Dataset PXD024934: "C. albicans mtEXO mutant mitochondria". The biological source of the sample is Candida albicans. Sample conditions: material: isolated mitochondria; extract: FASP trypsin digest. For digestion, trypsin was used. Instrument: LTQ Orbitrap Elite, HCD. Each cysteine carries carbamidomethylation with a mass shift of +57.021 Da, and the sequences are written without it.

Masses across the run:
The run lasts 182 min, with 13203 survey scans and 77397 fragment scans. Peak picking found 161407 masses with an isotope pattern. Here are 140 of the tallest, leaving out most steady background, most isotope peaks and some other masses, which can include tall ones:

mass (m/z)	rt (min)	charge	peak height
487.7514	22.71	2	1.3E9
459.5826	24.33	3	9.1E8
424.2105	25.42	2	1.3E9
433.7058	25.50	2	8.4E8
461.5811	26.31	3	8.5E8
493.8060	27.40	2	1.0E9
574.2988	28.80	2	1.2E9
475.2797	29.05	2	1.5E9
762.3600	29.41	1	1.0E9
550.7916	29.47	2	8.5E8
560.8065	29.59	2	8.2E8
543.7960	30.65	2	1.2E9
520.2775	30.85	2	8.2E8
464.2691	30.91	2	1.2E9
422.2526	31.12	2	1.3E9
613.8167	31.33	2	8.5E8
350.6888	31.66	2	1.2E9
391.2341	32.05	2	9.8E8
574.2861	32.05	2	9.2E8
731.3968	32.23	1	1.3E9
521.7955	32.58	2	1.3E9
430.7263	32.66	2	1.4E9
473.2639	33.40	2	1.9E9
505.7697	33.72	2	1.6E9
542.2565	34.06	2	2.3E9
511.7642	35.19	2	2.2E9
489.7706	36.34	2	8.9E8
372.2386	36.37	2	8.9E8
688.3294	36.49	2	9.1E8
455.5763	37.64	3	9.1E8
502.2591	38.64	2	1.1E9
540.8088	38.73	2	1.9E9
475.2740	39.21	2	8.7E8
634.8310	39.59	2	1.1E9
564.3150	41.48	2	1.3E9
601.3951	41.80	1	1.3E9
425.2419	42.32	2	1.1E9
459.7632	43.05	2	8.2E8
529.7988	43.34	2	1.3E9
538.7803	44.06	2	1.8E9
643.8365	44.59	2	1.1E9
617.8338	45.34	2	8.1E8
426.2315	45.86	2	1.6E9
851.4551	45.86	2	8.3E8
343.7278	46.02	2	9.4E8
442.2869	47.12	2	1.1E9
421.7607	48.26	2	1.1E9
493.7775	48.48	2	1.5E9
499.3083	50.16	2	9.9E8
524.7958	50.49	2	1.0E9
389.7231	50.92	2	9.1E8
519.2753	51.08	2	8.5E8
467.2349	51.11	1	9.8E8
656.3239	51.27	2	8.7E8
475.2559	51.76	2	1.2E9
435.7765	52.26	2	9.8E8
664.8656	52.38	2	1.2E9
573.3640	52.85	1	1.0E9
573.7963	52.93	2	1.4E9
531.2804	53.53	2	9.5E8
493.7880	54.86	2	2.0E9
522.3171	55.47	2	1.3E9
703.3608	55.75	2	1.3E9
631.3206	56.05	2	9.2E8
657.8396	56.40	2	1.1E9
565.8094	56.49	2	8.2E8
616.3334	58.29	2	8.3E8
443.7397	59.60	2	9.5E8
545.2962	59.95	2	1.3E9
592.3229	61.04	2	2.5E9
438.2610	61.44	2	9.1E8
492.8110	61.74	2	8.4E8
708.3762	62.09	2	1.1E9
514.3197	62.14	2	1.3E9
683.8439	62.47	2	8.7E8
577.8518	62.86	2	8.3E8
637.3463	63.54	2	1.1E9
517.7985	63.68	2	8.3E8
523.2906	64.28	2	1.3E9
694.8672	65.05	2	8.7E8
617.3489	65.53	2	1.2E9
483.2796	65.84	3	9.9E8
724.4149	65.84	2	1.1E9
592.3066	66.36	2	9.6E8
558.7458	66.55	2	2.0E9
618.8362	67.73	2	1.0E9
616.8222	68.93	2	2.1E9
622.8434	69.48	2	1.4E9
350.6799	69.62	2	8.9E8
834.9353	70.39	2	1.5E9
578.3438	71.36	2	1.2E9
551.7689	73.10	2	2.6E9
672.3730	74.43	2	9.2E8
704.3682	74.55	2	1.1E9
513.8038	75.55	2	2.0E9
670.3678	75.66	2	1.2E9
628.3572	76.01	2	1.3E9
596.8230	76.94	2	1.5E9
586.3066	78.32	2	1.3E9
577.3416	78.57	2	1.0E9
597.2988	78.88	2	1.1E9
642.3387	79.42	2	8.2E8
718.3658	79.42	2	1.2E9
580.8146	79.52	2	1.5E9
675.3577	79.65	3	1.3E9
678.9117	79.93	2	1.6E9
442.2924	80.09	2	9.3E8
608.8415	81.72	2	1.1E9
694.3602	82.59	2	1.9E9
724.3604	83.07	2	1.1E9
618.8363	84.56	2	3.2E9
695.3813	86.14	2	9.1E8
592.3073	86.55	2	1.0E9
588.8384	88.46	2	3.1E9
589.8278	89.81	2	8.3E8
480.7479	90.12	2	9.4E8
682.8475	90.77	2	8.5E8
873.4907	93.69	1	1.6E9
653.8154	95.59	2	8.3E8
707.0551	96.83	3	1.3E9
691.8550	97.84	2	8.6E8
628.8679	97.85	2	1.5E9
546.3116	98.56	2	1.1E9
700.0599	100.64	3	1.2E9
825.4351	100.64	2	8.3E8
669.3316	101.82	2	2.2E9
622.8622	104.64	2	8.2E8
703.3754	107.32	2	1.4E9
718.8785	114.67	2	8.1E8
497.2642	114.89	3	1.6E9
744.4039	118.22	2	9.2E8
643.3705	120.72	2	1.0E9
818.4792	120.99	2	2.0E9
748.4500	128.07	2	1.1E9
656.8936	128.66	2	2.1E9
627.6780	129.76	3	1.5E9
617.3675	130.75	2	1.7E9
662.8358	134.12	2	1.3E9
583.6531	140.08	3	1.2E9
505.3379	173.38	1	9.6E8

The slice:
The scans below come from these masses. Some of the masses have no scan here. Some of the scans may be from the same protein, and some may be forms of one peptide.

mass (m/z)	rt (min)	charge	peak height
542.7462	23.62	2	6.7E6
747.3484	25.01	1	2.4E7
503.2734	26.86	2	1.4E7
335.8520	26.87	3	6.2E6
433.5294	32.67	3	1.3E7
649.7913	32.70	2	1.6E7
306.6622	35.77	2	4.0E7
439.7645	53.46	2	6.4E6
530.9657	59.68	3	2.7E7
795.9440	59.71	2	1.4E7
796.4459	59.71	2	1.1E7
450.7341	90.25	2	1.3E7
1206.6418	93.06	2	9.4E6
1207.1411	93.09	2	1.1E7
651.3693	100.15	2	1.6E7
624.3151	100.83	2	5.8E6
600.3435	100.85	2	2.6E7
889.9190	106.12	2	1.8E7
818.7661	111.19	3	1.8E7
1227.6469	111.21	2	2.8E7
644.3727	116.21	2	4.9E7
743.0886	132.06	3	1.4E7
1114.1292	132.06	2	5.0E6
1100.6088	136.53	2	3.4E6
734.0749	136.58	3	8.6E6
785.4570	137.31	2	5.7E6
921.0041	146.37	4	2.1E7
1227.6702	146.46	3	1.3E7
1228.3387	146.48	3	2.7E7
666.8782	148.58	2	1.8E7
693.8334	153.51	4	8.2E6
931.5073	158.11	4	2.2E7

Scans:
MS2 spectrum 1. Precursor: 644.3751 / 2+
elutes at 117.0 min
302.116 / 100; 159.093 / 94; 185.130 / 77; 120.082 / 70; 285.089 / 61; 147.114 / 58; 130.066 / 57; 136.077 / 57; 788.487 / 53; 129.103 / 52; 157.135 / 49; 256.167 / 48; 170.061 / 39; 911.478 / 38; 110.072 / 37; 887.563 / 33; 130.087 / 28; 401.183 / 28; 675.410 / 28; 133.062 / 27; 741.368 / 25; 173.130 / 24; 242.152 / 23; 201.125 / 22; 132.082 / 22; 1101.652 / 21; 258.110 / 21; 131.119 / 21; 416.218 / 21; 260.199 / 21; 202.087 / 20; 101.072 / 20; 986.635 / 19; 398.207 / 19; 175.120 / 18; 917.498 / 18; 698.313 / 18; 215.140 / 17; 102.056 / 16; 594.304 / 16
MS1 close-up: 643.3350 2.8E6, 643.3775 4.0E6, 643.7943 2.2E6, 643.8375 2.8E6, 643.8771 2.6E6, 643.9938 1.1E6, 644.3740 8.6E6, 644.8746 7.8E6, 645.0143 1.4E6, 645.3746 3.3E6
Assigned peaks: y1-H2O+ (129.103), y1-NH3+ (130.087), y1+ (147.114), imm W (159.093), y2+ (260.199), b2+ (302.116), b3+ (401.183), int(LSNT) (416.218), y6+ (675.410), y7+ (788.487), y8+ (887.563), y9+ (986.635), y10+ (1101.652)
Candidate: WDVVLSNTLIK
Match probability: 0.99

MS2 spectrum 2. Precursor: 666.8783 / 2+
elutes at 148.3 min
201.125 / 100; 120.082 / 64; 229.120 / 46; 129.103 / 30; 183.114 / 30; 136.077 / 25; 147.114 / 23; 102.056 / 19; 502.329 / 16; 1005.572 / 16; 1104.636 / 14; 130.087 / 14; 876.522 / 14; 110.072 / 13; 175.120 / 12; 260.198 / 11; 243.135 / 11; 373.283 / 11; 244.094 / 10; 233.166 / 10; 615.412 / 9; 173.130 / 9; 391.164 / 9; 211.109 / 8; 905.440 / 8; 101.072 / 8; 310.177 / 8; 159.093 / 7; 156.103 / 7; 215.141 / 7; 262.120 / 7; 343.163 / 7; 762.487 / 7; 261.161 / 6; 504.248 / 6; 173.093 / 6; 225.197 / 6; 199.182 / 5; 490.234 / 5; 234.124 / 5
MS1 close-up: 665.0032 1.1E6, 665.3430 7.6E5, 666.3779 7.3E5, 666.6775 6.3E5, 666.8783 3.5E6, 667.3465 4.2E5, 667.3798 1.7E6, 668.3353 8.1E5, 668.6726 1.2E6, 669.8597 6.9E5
Assigned peaks: a1+ (102.056), imm F (120.082), y1-H2O+ (129.103), y1-NH3+ (130.087), y1+ (147.114), a2+ (201.125), b2-H2O+ (211.109), int(IE-CO) (215.141), b2+ (229.120), int(FI-CO) (233.166), int(NF-CO) (234.124), int(IE) (243.135), int(EN) (244.094), y2+ (260.198), int(FI) (261.161), int(NF) (262.120), b3-H2O+ (310.177), int(VEN) (343.163), y3+ (373.283), int(ENF) (391.164), int(VENF) (490.234), y4+ (502.329), int(ENFI) (504.248), y5+ (615.412), y6+ (762.487), y7+ (876.522), y8+ (1005.572), y9+ (1104.636)
Candidate: EVVENFIELLK
Match probability: 0.99

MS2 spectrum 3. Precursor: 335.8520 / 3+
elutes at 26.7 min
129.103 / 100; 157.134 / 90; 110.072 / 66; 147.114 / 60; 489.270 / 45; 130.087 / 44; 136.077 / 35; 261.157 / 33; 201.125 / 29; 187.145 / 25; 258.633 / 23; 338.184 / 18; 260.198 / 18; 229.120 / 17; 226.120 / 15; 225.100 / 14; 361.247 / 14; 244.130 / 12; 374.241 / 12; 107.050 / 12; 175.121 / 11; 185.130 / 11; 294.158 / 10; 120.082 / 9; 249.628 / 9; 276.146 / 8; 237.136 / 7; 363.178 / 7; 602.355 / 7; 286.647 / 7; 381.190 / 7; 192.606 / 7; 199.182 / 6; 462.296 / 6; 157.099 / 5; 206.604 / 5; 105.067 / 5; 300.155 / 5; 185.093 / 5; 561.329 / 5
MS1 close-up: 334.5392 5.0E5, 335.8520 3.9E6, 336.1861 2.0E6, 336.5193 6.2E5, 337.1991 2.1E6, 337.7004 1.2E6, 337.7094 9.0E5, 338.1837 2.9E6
Assigned peaks: imm H (110.072), a2+ (129.103), y1-NH3+ (130.087), imm Y (136.077), y1+ (147.114), b2+ (157.099), int(HS) (225.100), int(VH) (237.136), y2+ (260.198), b3-H2O+ (276.146), b3+ (294.158), y3+ (361.247), b4-H2O+ (363.178), b4+ (381.190), y4+ (462.296)
Candidate: GVHSYTTLK
Match probability: 0.99

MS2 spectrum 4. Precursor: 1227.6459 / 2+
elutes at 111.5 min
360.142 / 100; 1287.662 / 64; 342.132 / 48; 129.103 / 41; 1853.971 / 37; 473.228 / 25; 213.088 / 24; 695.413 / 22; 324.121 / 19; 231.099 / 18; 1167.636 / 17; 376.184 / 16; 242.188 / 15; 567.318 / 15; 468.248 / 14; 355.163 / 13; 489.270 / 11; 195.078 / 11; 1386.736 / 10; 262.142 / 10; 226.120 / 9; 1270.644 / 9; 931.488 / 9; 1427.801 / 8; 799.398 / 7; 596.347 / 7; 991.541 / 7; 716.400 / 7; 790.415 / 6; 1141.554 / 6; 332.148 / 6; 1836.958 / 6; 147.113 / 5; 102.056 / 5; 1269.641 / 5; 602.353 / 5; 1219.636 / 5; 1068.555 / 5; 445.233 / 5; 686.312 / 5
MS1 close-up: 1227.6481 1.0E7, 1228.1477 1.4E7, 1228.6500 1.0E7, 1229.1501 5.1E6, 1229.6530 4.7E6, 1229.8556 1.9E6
Assigned peaks: a1+ (102.056), y1-H2O+ (129.103), y1+ (147.113), b2-H2O+ (213.088), int(PQ) (226.120), b2+ (231.099), int(IK) (242.188), y2+ (262.142), a3+ (332.148), b3-H2O+ (342.132), int(PQE) (355.163), b3+ (360.142), y3+ (376.184), a4+ (445.233), int(PQEL) (468.248), b4+ (473.228), y4+ (489.270), int(PQELV) (567.318), y5+ (602.353), y6+ (716.400), y8+ (931.488), y18++ (991.541), b9+ (1068.555), b10+ (1167.636), y12-H2O+ (1269.641), y12-NH3+ (1270.644), y12+ (1287.662), y13+ (1386.736), y17-NH3+ (1836.958), y17+ (1853.971)
Candidate: [Acetyl]-STEIKPQELVPSTASQNLLNDK
Match probability: 0.99

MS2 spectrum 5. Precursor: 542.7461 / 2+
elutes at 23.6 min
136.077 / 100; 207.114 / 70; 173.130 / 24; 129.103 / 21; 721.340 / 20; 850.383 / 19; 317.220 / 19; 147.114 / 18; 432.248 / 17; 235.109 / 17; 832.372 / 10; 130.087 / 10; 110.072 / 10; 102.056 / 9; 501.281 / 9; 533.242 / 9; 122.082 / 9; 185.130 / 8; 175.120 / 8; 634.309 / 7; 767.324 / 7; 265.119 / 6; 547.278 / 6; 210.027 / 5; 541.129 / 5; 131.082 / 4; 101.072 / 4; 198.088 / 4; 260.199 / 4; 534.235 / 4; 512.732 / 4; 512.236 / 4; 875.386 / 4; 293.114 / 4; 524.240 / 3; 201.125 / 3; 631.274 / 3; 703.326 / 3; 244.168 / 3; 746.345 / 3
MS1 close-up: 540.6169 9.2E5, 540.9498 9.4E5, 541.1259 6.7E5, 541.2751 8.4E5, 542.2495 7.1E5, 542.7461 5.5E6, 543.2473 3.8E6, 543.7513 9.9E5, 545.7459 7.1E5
Assigned peaks: imm E (102.056), y1-H2O+ (129.103), y1-NH3+ (130.087), imm Y (136.077), y1+ (147.114), a2+ (207.114), b2+ (235.109), y2+ (260.199), int(YE-CO) (265.119), int(YE) (293.114), y3+ (317.220), y4+ (432.248), precursor-NH3++ (534.235), y5+ (547.278), y6+ (634.309), y7-H2O+ (703.326), y7+ (721.340), y8-H2O+ (832.372), y8+ (850.383)
Candidate: AYESSDN[Deamidated]GIK
Match probability: 0.99

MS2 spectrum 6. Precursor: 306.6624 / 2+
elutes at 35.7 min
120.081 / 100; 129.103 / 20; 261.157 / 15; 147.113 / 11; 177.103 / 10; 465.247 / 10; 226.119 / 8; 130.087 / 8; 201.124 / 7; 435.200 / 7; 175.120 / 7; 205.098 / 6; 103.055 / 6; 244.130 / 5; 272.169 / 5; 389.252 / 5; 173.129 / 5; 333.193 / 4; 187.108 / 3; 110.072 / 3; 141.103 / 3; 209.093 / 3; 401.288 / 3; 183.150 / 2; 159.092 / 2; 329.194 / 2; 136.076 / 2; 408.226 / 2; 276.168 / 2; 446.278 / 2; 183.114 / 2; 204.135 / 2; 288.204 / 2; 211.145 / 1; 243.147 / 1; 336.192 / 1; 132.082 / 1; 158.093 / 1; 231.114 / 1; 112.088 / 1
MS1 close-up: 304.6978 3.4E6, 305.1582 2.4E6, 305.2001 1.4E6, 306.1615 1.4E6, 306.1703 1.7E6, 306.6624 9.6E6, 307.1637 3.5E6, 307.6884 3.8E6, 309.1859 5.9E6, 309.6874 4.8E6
Assigned peaks: none made
Candidate: no peptide assigned

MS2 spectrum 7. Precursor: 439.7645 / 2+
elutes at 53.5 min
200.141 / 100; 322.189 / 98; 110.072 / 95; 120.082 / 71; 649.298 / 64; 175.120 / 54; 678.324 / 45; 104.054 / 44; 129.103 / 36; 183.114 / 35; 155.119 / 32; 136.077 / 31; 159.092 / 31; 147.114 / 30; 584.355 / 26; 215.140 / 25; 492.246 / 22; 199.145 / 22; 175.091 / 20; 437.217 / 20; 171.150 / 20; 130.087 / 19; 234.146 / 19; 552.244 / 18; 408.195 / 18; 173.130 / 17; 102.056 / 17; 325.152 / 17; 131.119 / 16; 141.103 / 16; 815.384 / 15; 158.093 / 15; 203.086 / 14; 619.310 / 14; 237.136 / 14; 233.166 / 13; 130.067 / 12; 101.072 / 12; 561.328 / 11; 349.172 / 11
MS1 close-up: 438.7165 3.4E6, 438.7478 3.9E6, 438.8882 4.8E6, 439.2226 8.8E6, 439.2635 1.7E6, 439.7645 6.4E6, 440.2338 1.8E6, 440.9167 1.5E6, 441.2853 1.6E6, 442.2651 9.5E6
Assigned peaks: none made
Candidate: unidentified

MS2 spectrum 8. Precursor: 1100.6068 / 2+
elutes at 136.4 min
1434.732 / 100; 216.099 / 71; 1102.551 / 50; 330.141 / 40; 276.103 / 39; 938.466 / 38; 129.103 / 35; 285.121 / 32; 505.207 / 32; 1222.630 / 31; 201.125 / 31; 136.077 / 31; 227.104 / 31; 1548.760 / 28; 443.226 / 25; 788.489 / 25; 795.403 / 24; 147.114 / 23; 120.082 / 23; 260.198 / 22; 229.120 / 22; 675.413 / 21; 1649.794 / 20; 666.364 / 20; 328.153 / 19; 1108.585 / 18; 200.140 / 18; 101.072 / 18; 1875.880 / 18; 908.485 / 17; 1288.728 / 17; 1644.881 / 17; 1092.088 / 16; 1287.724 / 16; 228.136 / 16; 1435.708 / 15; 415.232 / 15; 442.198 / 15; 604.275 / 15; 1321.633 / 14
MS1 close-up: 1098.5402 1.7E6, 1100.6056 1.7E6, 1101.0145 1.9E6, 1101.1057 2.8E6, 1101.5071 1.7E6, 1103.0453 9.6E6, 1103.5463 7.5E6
Relative to scan 1, this peptide measures about 912.46 Da heavier. Shared peaks include scan 1's y1+, y2+, y6+ and y7+.
Assigned peaks: imm Q (101.072), y1-H2O+ (129.103), y1+ (147.114), b2+ (216.099), y2+ (260.198), b3+ (330.141), a4+ (415.232), b4+ (443.226), y6+ (675.413), y7+ (788.489), precursor-NH3++ (1092.088), y11+ (1287.724), y11+ isotope (1288.728), y14+ (1644.881)
Candidate: SQNLLNDKWDVVLSNTLIK
Match probability: 0.99

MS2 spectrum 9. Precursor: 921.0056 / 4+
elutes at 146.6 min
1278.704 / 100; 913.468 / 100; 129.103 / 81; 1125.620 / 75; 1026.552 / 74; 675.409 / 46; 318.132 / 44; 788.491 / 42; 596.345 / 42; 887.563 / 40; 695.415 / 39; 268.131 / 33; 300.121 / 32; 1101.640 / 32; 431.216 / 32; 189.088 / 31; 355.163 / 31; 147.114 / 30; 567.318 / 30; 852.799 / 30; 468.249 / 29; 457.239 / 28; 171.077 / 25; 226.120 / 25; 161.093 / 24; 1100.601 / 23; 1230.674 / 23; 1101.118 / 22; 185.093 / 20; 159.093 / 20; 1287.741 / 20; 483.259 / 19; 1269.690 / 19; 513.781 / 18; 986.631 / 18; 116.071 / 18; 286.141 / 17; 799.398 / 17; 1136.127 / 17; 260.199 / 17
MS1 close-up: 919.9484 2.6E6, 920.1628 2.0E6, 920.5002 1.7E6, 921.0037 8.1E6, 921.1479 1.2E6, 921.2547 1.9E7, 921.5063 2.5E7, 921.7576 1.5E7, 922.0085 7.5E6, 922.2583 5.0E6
Compared with scan 8, the neutral mass is about 1480.79 Da heavier. The peaks in common include scan 8's y1+, y2+, y6+, y7+ and y11+.
Assigned peaks: y1-H2O+ (129.103), y1+ (147.114), imm W (159.093), a2+ (161.093), b2-H2O+ (171.077), int(PS) (185.093), b2+ (189.088), int(PQ) (226.120), y2+ (260.199), int(PST-H2O) (268.131), int(PST) (286.141), b3-H2O+ (300.121), b3+ (318.132), int(PQE) (355.163), b4+ (431.216), b8++ (457.239), int(PQEL) (468.249), int(KPQE) (483.259), b9++ (513.781), int(PQELV) (567.318), y6+ (675.409), y7+ (788.491), y23+++ (852.799), y8+ (887.563), b8+ (913.468), y9+ (986.631), b9+ (1026.552), y19++ (1100.601), b10+ (1125.620), y20++ (1136.127), y23-H2O++ (1269.690), y23++ (1278.704), y11+ (1287.741)
Candidate: STEIKPQELVPSTASQNLLNDKWDVVLSNTLIK
Match probability: 0.99

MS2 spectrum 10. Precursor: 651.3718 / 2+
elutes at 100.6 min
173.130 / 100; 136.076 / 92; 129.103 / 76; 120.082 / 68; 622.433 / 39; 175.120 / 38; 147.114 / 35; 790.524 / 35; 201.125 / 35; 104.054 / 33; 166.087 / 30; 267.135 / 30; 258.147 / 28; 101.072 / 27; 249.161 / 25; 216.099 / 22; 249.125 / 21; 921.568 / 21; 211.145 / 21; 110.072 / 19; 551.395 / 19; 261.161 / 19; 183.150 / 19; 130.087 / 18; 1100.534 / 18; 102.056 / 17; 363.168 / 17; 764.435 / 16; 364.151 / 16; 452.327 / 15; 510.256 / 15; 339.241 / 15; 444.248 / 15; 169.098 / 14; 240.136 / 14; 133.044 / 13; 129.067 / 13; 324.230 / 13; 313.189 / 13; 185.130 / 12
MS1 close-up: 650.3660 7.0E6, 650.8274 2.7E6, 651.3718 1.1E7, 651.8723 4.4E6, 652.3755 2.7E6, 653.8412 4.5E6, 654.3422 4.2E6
Assigned peaks: imm M (104.054), imm F (120.082), y1+ (166.087), int(APA) (240.136), y2-H2O+ (249.125), y2+ (267.135), int(PII) (324.230), b3+ (339.241), y3-H2O+ (363.168), y3-NH3+ (364.151), b4+ (452.327), b5+ (551.395), b6+ (622.433), b8+ (790.524), b9+ (921.568)
Candidate: KPIIVAPAMNTF
Match probability: 0.99

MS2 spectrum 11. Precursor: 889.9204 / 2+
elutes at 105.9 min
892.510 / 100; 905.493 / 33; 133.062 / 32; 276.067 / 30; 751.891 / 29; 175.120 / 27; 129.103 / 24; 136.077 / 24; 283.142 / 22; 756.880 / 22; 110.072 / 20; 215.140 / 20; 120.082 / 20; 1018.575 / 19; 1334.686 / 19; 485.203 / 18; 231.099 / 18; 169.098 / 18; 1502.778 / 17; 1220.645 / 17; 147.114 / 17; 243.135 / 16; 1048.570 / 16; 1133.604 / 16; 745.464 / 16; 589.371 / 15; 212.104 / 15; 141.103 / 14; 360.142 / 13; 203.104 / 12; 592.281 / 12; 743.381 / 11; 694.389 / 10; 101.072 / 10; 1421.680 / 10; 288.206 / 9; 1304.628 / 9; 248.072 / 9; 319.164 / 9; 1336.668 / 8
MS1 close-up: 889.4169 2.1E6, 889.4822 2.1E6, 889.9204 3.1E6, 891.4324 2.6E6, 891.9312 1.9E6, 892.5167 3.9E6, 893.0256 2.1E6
Assigned peaks: y1+ (175.120), a2+ (248.072), b2+ (276.067), int(PAN) (283.142), y2+ (288.206), int(PANSD) (485.203), y5+ (589.371), y14-NH3++ (743.381), y7+ (745.464), y14++ (751.891), y8+ (905.493), y9+ (1018.575), y10+ (1133.604), y11+ (1220.645), y12+ (1334.686), y14+ (1502.778)
Candidate: DCPANSDICGVTSILR as its M+1 isotope
Match probability: 0.99

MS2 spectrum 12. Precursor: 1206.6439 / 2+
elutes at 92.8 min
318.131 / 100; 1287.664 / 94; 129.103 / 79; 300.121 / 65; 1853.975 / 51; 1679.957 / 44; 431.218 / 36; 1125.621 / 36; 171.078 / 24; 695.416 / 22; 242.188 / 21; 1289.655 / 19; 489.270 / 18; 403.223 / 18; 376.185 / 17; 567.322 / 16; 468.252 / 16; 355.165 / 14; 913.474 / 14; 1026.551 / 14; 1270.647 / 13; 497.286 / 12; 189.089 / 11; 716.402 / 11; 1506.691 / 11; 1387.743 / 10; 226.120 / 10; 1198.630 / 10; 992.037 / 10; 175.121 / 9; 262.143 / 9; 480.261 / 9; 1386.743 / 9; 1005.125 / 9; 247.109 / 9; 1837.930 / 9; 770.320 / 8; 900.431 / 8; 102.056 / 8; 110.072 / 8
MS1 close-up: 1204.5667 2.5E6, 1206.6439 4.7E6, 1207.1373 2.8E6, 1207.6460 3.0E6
Compared with scan 4, the neutral mass is about 42.00 Da lighter. Recurring here: scan 4's y2+, y3+, y4+, y6+, y12+, y13+ and y17+. Moved by the same mass: scan 4's b2+ to 189.089, b3+ to 318.131, b4+ to 431.218, b9+ to 1026.551, b10+ to 1125.621.
Assigned peaks: imm E (102.056), y1-H2O+ (129.103), b2-H2O+ (171.078), b2+ (189.089), int(PQ) (226.120), int(IK) (242.188), y2+ (262.143), b3-H2O+ (300.121), b3+ (318.131), int(PQE) (355.165), y3+ (376.185), a4+ (403.223), b4+ (431.218), int(PQEL) (468.252), y4+ (489.270), int(PQELV) (567.322), y6+ (716.402), b8+ (913.474), b9+ (1026.551), b10+ (1125.621), y12-NH3+ (1270.647), y12+ (1287.664), y13+ (1386.743), y13+ isotope (1387.743), y17+ (1853.975)
Candidate: STEIKPQELVPSTASQNLLNDK
Match probability: 0.99

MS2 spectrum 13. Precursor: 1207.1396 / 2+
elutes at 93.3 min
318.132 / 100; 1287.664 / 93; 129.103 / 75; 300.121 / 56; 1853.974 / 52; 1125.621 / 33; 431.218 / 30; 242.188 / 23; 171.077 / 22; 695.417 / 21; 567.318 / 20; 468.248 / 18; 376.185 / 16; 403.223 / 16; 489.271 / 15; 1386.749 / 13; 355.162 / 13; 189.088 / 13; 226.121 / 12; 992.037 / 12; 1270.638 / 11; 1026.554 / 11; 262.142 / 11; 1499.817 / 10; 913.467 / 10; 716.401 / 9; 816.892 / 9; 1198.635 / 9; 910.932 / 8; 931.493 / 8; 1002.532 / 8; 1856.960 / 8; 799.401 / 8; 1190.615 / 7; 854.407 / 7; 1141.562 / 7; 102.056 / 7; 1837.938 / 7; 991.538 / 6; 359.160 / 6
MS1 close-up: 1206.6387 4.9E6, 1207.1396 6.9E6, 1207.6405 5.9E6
Assigned peaks: imm E (102.056), y1-H2O+ (129.103), b2-H2O+ (171.077), b2+ (189.088), int(PQ) (226.121), int(IK) (242.188), y2+ (262.142), b3-H2O+ (300.121), b3+ (318.132), int(PQE) (355.162), y3-NH3+ (359.160), y3+ (376.185), a4+ (403.223), b4+ (431.218), int(PQEL) (468.248), y4+ (489.271), int(PQELV) (567.318), y6+ (716.401), b8+ (913.467), y8+ (931.493), y18++ (991.538), y18++ isotope (992.037), y9+ (1002.532), b9+ (1026.554), b10+ (1125.621), y11+ (1190.615), y12-NH3+ (1270.638), y12+ (1287.664), y14+ (1499.817), y17+ (1853.974)
Candidate: STEIKPQELVPSTASQNLLNDK as its M+1 isotope
Match probability: 0.99

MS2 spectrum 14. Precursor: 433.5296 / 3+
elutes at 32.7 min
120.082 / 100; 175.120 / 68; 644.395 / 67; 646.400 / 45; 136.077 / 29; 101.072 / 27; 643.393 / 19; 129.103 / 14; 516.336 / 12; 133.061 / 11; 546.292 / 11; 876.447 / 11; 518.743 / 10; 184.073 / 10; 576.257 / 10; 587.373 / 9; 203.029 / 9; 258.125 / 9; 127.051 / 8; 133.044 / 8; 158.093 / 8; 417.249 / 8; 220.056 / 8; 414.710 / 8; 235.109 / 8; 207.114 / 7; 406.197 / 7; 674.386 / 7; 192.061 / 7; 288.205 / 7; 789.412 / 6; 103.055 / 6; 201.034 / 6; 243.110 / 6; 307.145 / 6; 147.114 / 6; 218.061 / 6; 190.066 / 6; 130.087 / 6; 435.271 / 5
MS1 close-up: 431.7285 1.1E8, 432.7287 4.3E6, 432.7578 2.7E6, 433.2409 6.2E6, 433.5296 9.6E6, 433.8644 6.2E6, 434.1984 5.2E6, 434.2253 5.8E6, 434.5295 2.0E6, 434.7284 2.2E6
Assigned peaks: imm F (120.082), imm C(cam) (133.044), y1-NH3+ (158.093), y1+ (175.120), a2+ (235.109), y3+ (417.249), y8++ (518.743), y4+ (546.292), y9++ (576.257), y5+ (674.386), y6+ (789.412), y7+ (876.447)
Candidate: FDCSDKELER
Match probability: 0.99

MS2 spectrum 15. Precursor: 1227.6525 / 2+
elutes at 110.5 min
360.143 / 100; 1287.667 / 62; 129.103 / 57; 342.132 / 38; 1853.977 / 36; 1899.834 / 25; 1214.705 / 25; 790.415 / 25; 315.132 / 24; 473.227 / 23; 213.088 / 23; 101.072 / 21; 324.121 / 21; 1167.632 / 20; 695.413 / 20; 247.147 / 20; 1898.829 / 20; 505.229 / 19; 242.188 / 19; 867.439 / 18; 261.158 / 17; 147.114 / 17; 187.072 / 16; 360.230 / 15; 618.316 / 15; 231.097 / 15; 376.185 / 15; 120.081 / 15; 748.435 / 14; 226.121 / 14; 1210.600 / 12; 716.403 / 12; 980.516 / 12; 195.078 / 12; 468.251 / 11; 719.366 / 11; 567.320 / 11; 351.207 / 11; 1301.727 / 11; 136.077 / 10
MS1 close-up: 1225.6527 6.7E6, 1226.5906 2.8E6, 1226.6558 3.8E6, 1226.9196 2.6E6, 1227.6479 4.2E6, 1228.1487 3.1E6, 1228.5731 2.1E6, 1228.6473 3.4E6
Same precursor as scan 4. Shared peaks include that scan's b3+, b4+, b10+, y1+, y3+, y6+, y12+ and y17+.
Assigned peaks: imm Q (101.072), y1-H2O+ (129.103), y1+ (147.114), b2-H2O+ (213.088), int(PQ) (226.121), b2+ (231.097), int(IK) (242.188), b3-H2O+ (342.132), b3+ (360.143), y3+ (376.185), int(PQEL) (468.251), b4+ (473.227), int(PQELV) (567.320), y6+ (716.403), b10+ (1167.632), y12+ (1287.667), y17+ (1853.977)
Candidate: [Acetyl]-STEIKPQELVPSTASQNLLNDK
Match probability: 0.90

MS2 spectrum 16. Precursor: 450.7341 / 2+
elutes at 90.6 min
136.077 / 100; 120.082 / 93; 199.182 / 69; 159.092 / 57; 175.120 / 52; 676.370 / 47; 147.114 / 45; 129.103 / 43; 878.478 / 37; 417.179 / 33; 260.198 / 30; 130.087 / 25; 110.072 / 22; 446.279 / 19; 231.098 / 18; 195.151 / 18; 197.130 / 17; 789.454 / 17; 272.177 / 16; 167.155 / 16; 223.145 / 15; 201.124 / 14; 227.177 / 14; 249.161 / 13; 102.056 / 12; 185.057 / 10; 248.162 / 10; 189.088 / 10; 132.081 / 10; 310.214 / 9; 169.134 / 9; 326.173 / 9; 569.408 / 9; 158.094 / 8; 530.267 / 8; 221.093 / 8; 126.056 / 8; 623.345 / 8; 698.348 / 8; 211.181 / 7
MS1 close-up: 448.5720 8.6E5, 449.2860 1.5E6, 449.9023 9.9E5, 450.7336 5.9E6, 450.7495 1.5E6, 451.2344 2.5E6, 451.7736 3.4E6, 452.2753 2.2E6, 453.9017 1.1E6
Assigned peaks: none made
Candidate: unidentified

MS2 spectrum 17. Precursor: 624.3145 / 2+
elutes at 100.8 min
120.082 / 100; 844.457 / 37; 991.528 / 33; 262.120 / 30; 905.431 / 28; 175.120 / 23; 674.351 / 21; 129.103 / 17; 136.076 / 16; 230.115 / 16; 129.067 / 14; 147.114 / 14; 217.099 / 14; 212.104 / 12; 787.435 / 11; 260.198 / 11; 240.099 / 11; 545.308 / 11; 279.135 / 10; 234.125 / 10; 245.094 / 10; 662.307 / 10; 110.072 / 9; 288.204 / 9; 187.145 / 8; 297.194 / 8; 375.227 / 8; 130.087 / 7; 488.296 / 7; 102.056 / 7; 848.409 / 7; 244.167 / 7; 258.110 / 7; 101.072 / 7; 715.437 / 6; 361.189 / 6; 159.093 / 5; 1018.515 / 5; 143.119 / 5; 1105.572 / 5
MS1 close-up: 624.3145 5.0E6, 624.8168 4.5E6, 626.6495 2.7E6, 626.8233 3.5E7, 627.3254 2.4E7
Assigned peaks: none made
Candidate: unknown

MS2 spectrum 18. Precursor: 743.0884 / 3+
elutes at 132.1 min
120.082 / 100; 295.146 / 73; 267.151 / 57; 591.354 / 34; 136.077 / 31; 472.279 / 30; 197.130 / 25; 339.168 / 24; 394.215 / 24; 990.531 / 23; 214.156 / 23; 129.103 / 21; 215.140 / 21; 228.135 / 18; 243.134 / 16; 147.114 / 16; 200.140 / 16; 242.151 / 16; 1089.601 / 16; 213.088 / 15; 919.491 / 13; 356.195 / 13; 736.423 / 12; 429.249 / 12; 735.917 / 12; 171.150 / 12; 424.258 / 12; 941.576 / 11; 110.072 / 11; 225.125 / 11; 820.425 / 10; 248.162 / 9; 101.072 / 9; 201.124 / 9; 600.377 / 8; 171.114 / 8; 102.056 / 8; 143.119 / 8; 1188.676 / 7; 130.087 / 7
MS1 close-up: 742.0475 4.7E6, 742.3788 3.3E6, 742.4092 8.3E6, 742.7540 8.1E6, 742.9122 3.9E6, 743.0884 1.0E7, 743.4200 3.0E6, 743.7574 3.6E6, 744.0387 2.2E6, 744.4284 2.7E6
Assigned peaks: a1+ (101.072), imm E (102.056), imm F (120.082), y1-H2O+ (129.103), y1-NH3+ (130.087), y1+ (147.114), a2+ (214.156), b2-NH3+ (225.125), b2+ (242.151), b3-NH3+ (339.168), b3+ (356.195), y4+ (472.279), y5+ (600.377), y13++ (735.917), y13++ isotope (736.423), y8+ (941.576)
Candidate: QLNIISSPDFGIEVLKPVEK as its M+1 isotope
Match probability: 0.90

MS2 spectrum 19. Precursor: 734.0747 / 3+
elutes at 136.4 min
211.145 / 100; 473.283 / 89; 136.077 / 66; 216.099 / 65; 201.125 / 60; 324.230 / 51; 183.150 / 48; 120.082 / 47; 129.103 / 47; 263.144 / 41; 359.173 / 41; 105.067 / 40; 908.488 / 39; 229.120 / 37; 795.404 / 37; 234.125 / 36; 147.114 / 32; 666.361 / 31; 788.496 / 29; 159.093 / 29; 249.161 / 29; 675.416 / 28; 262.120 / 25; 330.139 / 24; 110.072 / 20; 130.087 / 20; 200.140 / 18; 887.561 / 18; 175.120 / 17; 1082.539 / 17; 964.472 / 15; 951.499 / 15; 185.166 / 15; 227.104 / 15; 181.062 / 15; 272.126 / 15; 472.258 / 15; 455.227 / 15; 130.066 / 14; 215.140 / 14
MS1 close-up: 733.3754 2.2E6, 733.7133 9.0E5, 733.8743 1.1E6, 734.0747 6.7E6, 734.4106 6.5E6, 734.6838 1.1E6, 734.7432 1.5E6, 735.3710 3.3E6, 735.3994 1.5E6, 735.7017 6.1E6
Same neutral mass as scan 8, at another charge and at about the same time. The peaks in common include that scan's b2+, b3+, y1+, y6+ and y7+.
Assigned peaks: y1-H2O+ (129.103), y1-NH3+ (130.087), y1+ (147.114), imm W (159.093), b2+ (216.099), b3+ (330.139), y6+ (675.416), y7+ (788.496), y8+ (887.561), b9-NH3+ (1082.539)
Candidate: SQNLLNDKWDVVLSNTLIK
Match probability: 0.90

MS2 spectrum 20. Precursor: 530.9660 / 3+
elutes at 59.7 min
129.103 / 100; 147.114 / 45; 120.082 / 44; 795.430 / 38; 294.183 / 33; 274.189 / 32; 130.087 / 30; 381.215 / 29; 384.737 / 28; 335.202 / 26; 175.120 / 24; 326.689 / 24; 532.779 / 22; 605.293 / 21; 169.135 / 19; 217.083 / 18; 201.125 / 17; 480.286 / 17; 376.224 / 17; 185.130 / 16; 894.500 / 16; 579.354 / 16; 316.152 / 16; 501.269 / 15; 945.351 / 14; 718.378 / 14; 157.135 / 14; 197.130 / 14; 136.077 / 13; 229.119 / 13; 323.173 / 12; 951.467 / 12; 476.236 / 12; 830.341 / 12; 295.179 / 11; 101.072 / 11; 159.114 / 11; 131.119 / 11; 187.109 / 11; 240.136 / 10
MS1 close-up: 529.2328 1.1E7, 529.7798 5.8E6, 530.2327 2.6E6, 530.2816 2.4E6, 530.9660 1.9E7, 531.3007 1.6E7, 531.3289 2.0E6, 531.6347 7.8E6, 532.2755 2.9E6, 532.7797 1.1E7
Assigned peaks: imm F (120.082), y1-H2O+ (129.103), y1-NH3+ (130.087), y1+ (147.114), y2+ (294.183), int(VSE) (316.152), y3+ (381.215), y4+ (480.286), b4+ (501.269), y5+ (579.354), y7+ (795.430), y8+ (894.500)
Candidate: KDEKPVVSEVVSFK
Match probability: 0.99

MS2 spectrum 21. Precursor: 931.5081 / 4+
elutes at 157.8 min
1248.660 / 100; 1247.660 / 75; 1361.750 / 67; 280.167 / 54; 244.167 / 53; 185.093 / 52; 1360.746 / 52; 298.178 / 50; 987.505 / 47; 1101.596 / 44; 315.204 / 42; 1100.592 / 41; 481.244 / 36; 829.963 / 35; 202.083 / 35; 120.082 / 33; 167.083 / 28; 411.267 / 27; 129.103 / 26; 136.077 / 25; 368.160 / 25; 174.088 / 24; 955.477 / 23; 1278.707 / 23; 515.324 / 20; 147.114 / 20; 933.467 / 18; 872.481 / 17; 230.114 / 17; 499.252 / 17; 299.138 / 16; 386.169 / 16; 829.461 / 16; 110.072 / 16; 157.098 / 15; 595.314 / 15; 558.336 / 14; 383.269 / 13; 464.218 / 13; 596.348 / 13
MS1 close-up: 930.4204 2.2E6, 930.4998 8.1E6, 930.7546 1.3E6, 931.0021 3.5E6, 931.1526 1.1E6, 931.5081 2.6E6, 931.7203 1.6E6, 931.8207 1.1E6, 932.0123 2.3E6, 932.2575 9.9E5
Compared with scan 9, this peptide measures about 42.01 Da heavier. Shared peaks include scan 9's y1+, y19++ and y23++. Moved by the same mass: that scan's b8+ to 955.477.
Assigned peaks: y1-H2O+ (129.103), y1+ (147.114), b8+ (955.477), y19++ (1100.592), b11-NH3+ (1247.660), b11-NH3+ isotope (1248.660), y23++ (1278.707)
Candidate: [Acetyl]-STEIKPQELVPSTASQNLLNDKWDVVLSNTLIK
Match probability: 0.55
Alternative assignments: something unlisted (0.45)
Another precursor seems to contribute: NSPSIIFIDEIDSIAPK (2+), giving b2+ (202.083), y2+ (244.167), y3+ (315.204), b4+ (386.169), b5+ (499.252), b8+ (872.481), y9+ (987.505)

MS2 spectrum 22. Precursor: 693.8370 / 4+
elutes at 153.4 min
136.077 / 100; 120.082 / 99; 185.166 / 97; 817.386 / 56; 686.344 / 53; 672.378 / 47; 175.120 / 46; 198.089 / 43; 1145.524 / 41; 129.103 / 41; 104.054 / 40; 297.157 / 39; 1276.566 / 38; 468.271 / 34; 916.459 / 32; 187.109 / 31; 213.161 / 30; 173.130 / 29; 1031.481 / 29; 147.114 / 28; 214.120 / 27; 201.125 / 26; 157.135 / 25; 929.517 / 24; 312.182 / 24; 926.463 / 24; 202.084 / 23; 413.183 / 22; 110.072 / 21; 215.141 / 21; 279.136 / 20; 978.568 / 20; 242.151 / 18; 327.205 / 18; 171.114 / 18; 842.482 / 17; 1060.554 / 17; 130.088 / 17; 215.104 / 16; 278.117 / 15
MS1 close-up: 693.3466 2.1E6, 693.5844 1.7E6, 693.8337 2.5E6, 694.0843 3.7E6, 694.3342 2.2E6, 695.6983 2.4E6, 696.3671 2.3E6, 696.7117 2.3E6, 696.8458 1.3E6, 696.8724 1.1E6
Assigned peaks: none made
Candidate: not identified

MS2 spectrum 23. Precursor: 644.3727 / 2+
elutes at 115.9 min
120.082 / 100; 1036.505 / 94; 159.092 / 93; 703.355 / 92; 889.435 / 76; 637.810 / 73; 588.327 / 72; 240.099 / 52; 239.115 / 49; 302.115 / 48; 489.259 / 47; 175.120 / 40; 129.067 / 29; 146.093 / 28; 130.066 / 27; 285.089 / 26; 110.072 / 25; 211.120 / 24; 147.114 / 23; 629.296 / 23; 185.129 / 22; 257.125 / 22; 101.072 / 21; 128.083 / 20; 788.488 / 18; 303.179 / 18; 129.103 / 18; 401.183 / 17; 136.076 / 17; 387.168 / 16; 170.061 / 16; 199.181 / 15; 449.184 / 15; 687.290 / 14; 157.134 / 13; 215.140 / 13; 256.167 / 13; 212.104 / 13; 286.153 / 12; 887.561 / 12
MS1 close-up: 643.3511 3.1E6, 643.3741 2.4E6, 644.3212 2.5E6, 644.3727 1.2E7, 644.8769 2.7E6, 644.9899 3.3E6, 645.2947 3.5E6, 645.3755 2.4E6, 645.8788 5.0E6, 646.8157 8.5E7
The same precursor as scan 1. Recurring here: that scan's b2+, b3+, y1+, y7+ and y8+.
Assigned peaks: y1-H2O+ (129.103), y1+ (147.114), imm W (159.092), b2+ (302.115), b3+ (401.183), y7+ (788.488), y8+ (887.561)
Candidate: WDVVLSNTLIK
Match probability: 0.90

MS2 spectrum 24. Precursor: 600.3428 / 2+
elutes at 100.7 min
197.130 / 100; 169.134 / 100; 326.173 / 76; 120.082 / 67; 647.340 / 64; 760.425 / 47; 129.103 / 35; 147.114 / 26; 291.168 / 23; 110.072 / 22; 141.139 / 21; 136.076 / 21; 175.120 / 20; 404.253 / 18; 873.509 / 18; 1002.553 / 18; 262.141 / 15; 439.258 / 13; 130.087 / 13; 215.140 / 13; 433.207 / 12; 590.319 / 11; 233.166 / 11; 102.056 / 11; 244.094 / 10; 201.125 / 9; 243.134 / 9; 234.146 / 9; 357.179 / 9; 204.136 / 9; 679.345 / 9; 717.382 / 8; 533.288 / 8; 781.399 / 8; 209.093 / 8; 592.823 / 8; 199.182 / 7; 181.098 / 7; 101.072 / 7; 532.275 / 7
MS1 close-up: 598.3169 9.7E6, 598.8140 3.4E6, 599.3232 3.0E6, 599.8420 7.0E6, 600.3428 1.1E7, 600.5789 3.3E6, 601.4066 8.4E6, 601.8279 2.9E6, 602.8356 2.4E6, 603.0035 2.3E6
Assigned peaks: none made
Candidate: unidentified

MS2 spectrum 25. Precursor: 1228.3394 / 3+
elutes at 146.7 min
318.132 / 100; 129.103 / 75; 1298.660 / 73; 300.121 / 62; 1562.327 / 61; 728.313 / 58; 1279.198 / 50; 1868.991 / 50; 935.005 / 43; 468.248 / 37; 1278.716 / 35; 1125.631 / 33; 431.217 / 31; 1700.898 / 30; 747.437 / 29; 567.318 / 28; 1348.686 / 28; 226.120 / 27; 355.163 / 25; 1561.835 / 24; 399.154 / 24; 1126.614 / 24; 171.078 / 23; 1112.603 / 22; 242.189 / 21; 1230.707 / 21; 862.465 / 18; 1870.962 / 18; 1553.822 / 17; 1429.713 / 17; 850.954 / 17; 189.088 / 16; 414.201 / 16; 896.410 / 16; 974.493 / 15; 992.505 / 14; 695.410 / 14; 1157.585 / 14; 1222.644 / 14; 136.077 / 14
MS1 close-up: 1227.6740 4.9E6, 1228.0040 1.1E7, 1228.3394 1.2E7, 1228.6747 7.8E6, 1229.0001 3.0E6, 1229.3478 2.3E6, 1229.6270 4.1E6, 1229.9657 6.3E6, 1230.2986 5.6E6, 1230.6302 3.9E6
Assigned peaks: y1-H2O+ (129.103), b2-H2O+ (171.078), b2+ (189.088), y2-H2O+ (242.189), b3-H2O+ (300.121), b3+ (318.132), int(PQE) (355.163), b4+ (431.217), int(PQEL) (468.248), int(PQELV) (567.318), b10+ (1125.631), y23++ (1279.198), b24++ (1348.686), y28-NH3++ (1553.822), y28++ (1562.327)
Candidate: STEIKPQELVPSTASQNLLN[Deamidated]DKWDVVLSNTLIK as its M+1 isotope
Match probability: 0.20
Alternative assignments: STEIKPQELVPSTASQN[Deamidated]LLNDKWDVVLSNTLIK as its M+1 isotope (0.15); STEIKPQELVPSTASQNLLNDKWDVVLSNTLIK as its M+2 isotope (0.15); something unlisted (0.50)
The extra dalton could be deamidation or an isotope peak.

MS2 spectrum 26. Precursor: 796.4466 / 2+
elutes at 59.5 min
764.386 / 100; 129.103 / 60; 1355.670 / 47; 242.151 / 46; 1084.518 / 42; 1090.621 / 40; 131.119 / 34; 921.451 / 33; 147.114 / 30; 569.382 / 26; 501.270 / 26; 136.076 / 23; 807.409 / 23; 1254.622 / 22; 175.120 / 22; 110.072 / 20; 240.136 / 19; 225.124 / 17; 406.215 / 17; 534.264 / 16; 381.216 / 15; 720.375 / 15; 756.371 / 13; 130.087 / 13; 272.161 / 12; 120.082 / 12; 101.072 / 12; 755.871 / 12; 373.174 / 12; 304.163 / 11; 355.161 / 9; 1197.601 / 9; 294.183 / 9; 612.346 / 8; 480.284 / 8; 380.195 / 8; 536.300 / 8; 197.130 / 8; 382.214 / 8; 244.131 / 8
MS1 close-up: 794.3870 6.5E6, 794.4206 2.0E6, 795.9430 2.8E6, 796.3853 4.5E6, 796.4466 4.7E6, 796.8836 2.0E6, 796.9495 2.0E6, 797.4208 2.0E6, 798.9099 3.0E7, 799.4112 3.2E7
Assigned peaks: imm F (120.082), y1-H2O+ (129.103), y1-NH3+ (130.087), y1+ (147.114), b2+ (244.131), y2+ (294.183), b3-H2O+ (355.161), b3+ (373.174), y3+ (381.216), y4+ (480.284), b4+ (501.270), y10+ (1090.621)
Candidate: KDEKPVVSEVVSFK as its M+1 isotope
Match probability: 0.99

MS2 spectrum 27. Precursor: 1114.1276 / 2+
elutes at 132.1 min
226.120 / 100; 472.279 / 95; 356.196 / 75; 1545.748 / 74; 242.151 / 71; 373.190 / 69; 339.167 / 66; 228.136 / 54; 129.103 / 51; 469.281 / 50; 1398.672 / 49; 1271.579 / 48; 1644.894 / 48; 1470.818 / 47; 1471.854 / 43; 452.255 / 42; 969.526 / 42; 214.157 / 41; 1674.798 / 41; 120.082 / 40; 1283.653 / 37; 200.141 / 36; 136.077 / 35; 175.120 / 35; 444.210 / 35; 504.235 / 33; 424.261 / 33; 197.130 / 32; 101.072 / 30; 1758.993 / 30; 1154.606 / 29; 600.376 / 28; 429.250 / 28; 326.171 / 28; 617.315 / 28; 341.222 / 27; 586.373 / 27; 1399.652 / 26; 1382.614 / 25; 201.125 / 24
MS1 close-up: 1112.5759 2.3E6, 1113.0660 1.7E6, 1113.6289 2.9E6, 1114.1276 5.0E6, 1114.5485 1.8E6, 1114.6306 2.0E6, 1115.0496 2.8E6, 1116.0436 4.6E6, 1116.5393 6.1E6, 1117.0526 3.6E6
Assigned peaks: a1+ (101.072), imm F (120.082), y1-H2O+ (129.103), a2+ (214.157), b2+ (242.151), int(PVE) (326.171), b3-NH3+ (339.167), int(LNI) (341.222), b3+ (356.196), b4-NH3+ (452.255), b4+ (469.281), y4+ (472.279), y5+ (600.376), y13+ (1470.818), y15+ (1644.894)
Candidate: QLNIISSPDFGIEVLKPVEK as its M+1 isotope
Match probability: 0.90

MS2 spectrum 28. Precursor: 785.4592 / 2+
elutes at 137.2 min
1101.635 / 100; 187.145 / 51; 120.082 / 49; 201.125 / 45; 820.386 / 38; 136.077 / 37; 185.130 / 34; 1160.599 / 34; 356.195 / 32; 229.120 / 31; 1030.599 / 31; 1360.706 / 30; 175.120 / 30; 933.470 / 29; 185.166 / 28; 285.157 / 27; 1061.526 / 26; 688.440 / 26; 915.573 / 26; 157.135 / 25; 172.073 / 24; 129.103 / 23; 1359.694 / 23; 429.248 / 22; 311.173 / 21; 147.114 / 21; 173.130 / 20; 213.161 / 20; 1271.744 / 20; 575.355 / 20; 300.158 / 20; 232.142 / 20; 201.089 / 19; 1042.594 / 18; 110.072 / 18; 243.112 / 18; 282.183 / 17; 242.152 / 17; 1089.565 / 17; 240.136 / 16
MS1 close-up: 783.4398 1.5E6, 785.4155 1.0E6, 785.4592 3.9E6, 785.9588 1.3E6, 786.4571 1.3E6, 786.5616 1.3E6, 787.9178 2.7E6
Assigned peaks: a2+ (157.135), y1+ (175.120), b2+ (185.130), int(GIA) (242.152), int(ANG) (243.112), int(NGI) (285.157), int(IAD) (300.158), b4+ (356.195), y5+ (575.355), y6+ (688.440), y8+ (915.573), y9+ (1030.599), y10+ (1101.635), y12+ (1271.744)
Candidate: IANGIADNLLTSIVR
Match probability: 0.99

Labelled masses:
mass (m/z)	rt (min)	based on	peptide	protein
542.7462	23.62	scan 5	AYESSDN[Deamidated]GIK	ATG27
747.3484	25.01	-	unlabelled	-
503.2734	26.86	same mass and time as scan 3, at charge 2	GVHSYTTLK	ATG27
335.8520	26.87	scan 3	GVHSYTTLK	ATG27
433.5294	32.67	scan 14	FDCSDKELER	ATG27
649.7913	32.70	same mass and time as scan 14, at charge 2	FDCSDKELER	ATG27
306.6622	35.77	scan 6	unlabelled	-
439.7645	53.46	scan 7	unlabelled	-
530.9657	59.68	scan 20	KDEKPVVSEVVSFK	ATG27
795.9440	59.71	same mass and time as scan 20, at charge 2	KDEKPVVSEVVSFK	ATG27
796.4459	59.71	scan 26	KDEKPVVSEVVSFK as its M+1 isotope	ATG27
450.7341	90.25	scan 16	unlabelled	-
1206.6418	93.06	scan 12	STEIKPQELVPSTASQNLLNDK	MICOS complex subunit MIC10 (A0A1D8PM81)
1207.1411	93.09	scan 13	STEIKPQELVPSTASQNLLNDK as its M+1 isotope	MICOS complex subunit MIC10 (A0A1D8PM81)
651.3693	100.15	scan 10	KPIIVAPAMNTF	CAB3
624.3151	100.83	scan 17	unlabelled	-
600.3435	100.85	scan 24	unlabelled	-
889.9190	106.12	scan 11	DCPANSDICGVTSILR as its M+1 isotope	ATG27
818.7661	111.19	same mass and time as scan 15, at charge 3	[Acetyl]-STEIKPQELVPSTASQNLLNDK	MICOS complex subunit MIC10 (A0A1D8PM81)
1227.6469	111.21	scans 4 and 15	[Acetyl]-STEIKPQELVPSTASQNLLNDK	MICOS complex subunit MIC10 (A0A1D8PM81)
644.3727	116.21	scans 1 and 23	WDVVLSNTLIK	MICOS complex subunit MIC10 (A0A1D8PM81)
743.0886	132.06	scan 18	QLNIISSPDFGIEVLKPVEK as its M+1 isotope	CAB3
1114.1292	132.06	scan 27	QLNIISSPDFGIEVLKPVEK as its M+1 isotope	CAB3
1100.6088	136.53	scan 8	SQNLLNDKWDVVLSNTLIK	MICOS complex subunit MIC10 (A0A1D8PM81)
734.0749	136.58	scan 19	SQNLLNDKWDVVLSNTLIK	MICOS complex subunit MIC10 (A0A1D8PM81)
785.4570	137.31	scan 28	IANGIADNLLTSIVR	CAB3
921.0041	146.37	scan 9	STEIKPQELVPSTASQNLLNDKWDVVLSNTLIK	MICOS complex subunit MIC10 (A0A1D8PM81)
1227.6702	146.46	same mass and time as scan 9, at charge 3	STEIKPQELVPSTASQNLLNDKWDVVLSNTLIK	MICOS complex subunit MIC10 (A0A1D8PM81)
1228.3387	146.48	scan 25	STEIKPQELVPSTASQNLLN[Deamidated]DKWDVVLSNTLIK as its M+1 isotope (only a guess)	MICOS complex subunit MIC10 (A0A1D8PM81), if the peptide is right
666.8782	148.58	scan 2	EVVENFIELLK	ATG27
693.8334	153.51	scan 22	unlabelled	-
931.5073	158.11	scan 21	[Acetyl]-STEIKPQELVPSTASQNLLNDKWDVVLSNTLIK (uncertain)	MICOS complex subunit MIC10 (A0A1D8PM81), if the peptide is right

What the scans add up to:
- Scans 1, 4, 8, 9, 12, 13, 15, 19 and 23: 4 peptides of MICOS complex subunit MIC10 (CAALFM_C404970CA, A0A1D8PM81). These scans cover residues 2-34 of its 87 residues. Scans 21 and 25 may belong here too.
- Scans 2, 3, 5, 11, 14, 20 and 26: 6 peptides of Autophagy-related protein 27 (ATG27, Q5A5S7). These scans cover residues 16-25, 33-41, 65-94, 100-109 and 217-227 of its 252 residues.
- Scans 10, 18, 27 and 28: 3 peptides of Phosphopantothenoylcysteine decarboxylase complex subunit (CAB3, Q5A868). These scans cover residues 489-503, 515-526 and 536-555 of its 731 residues.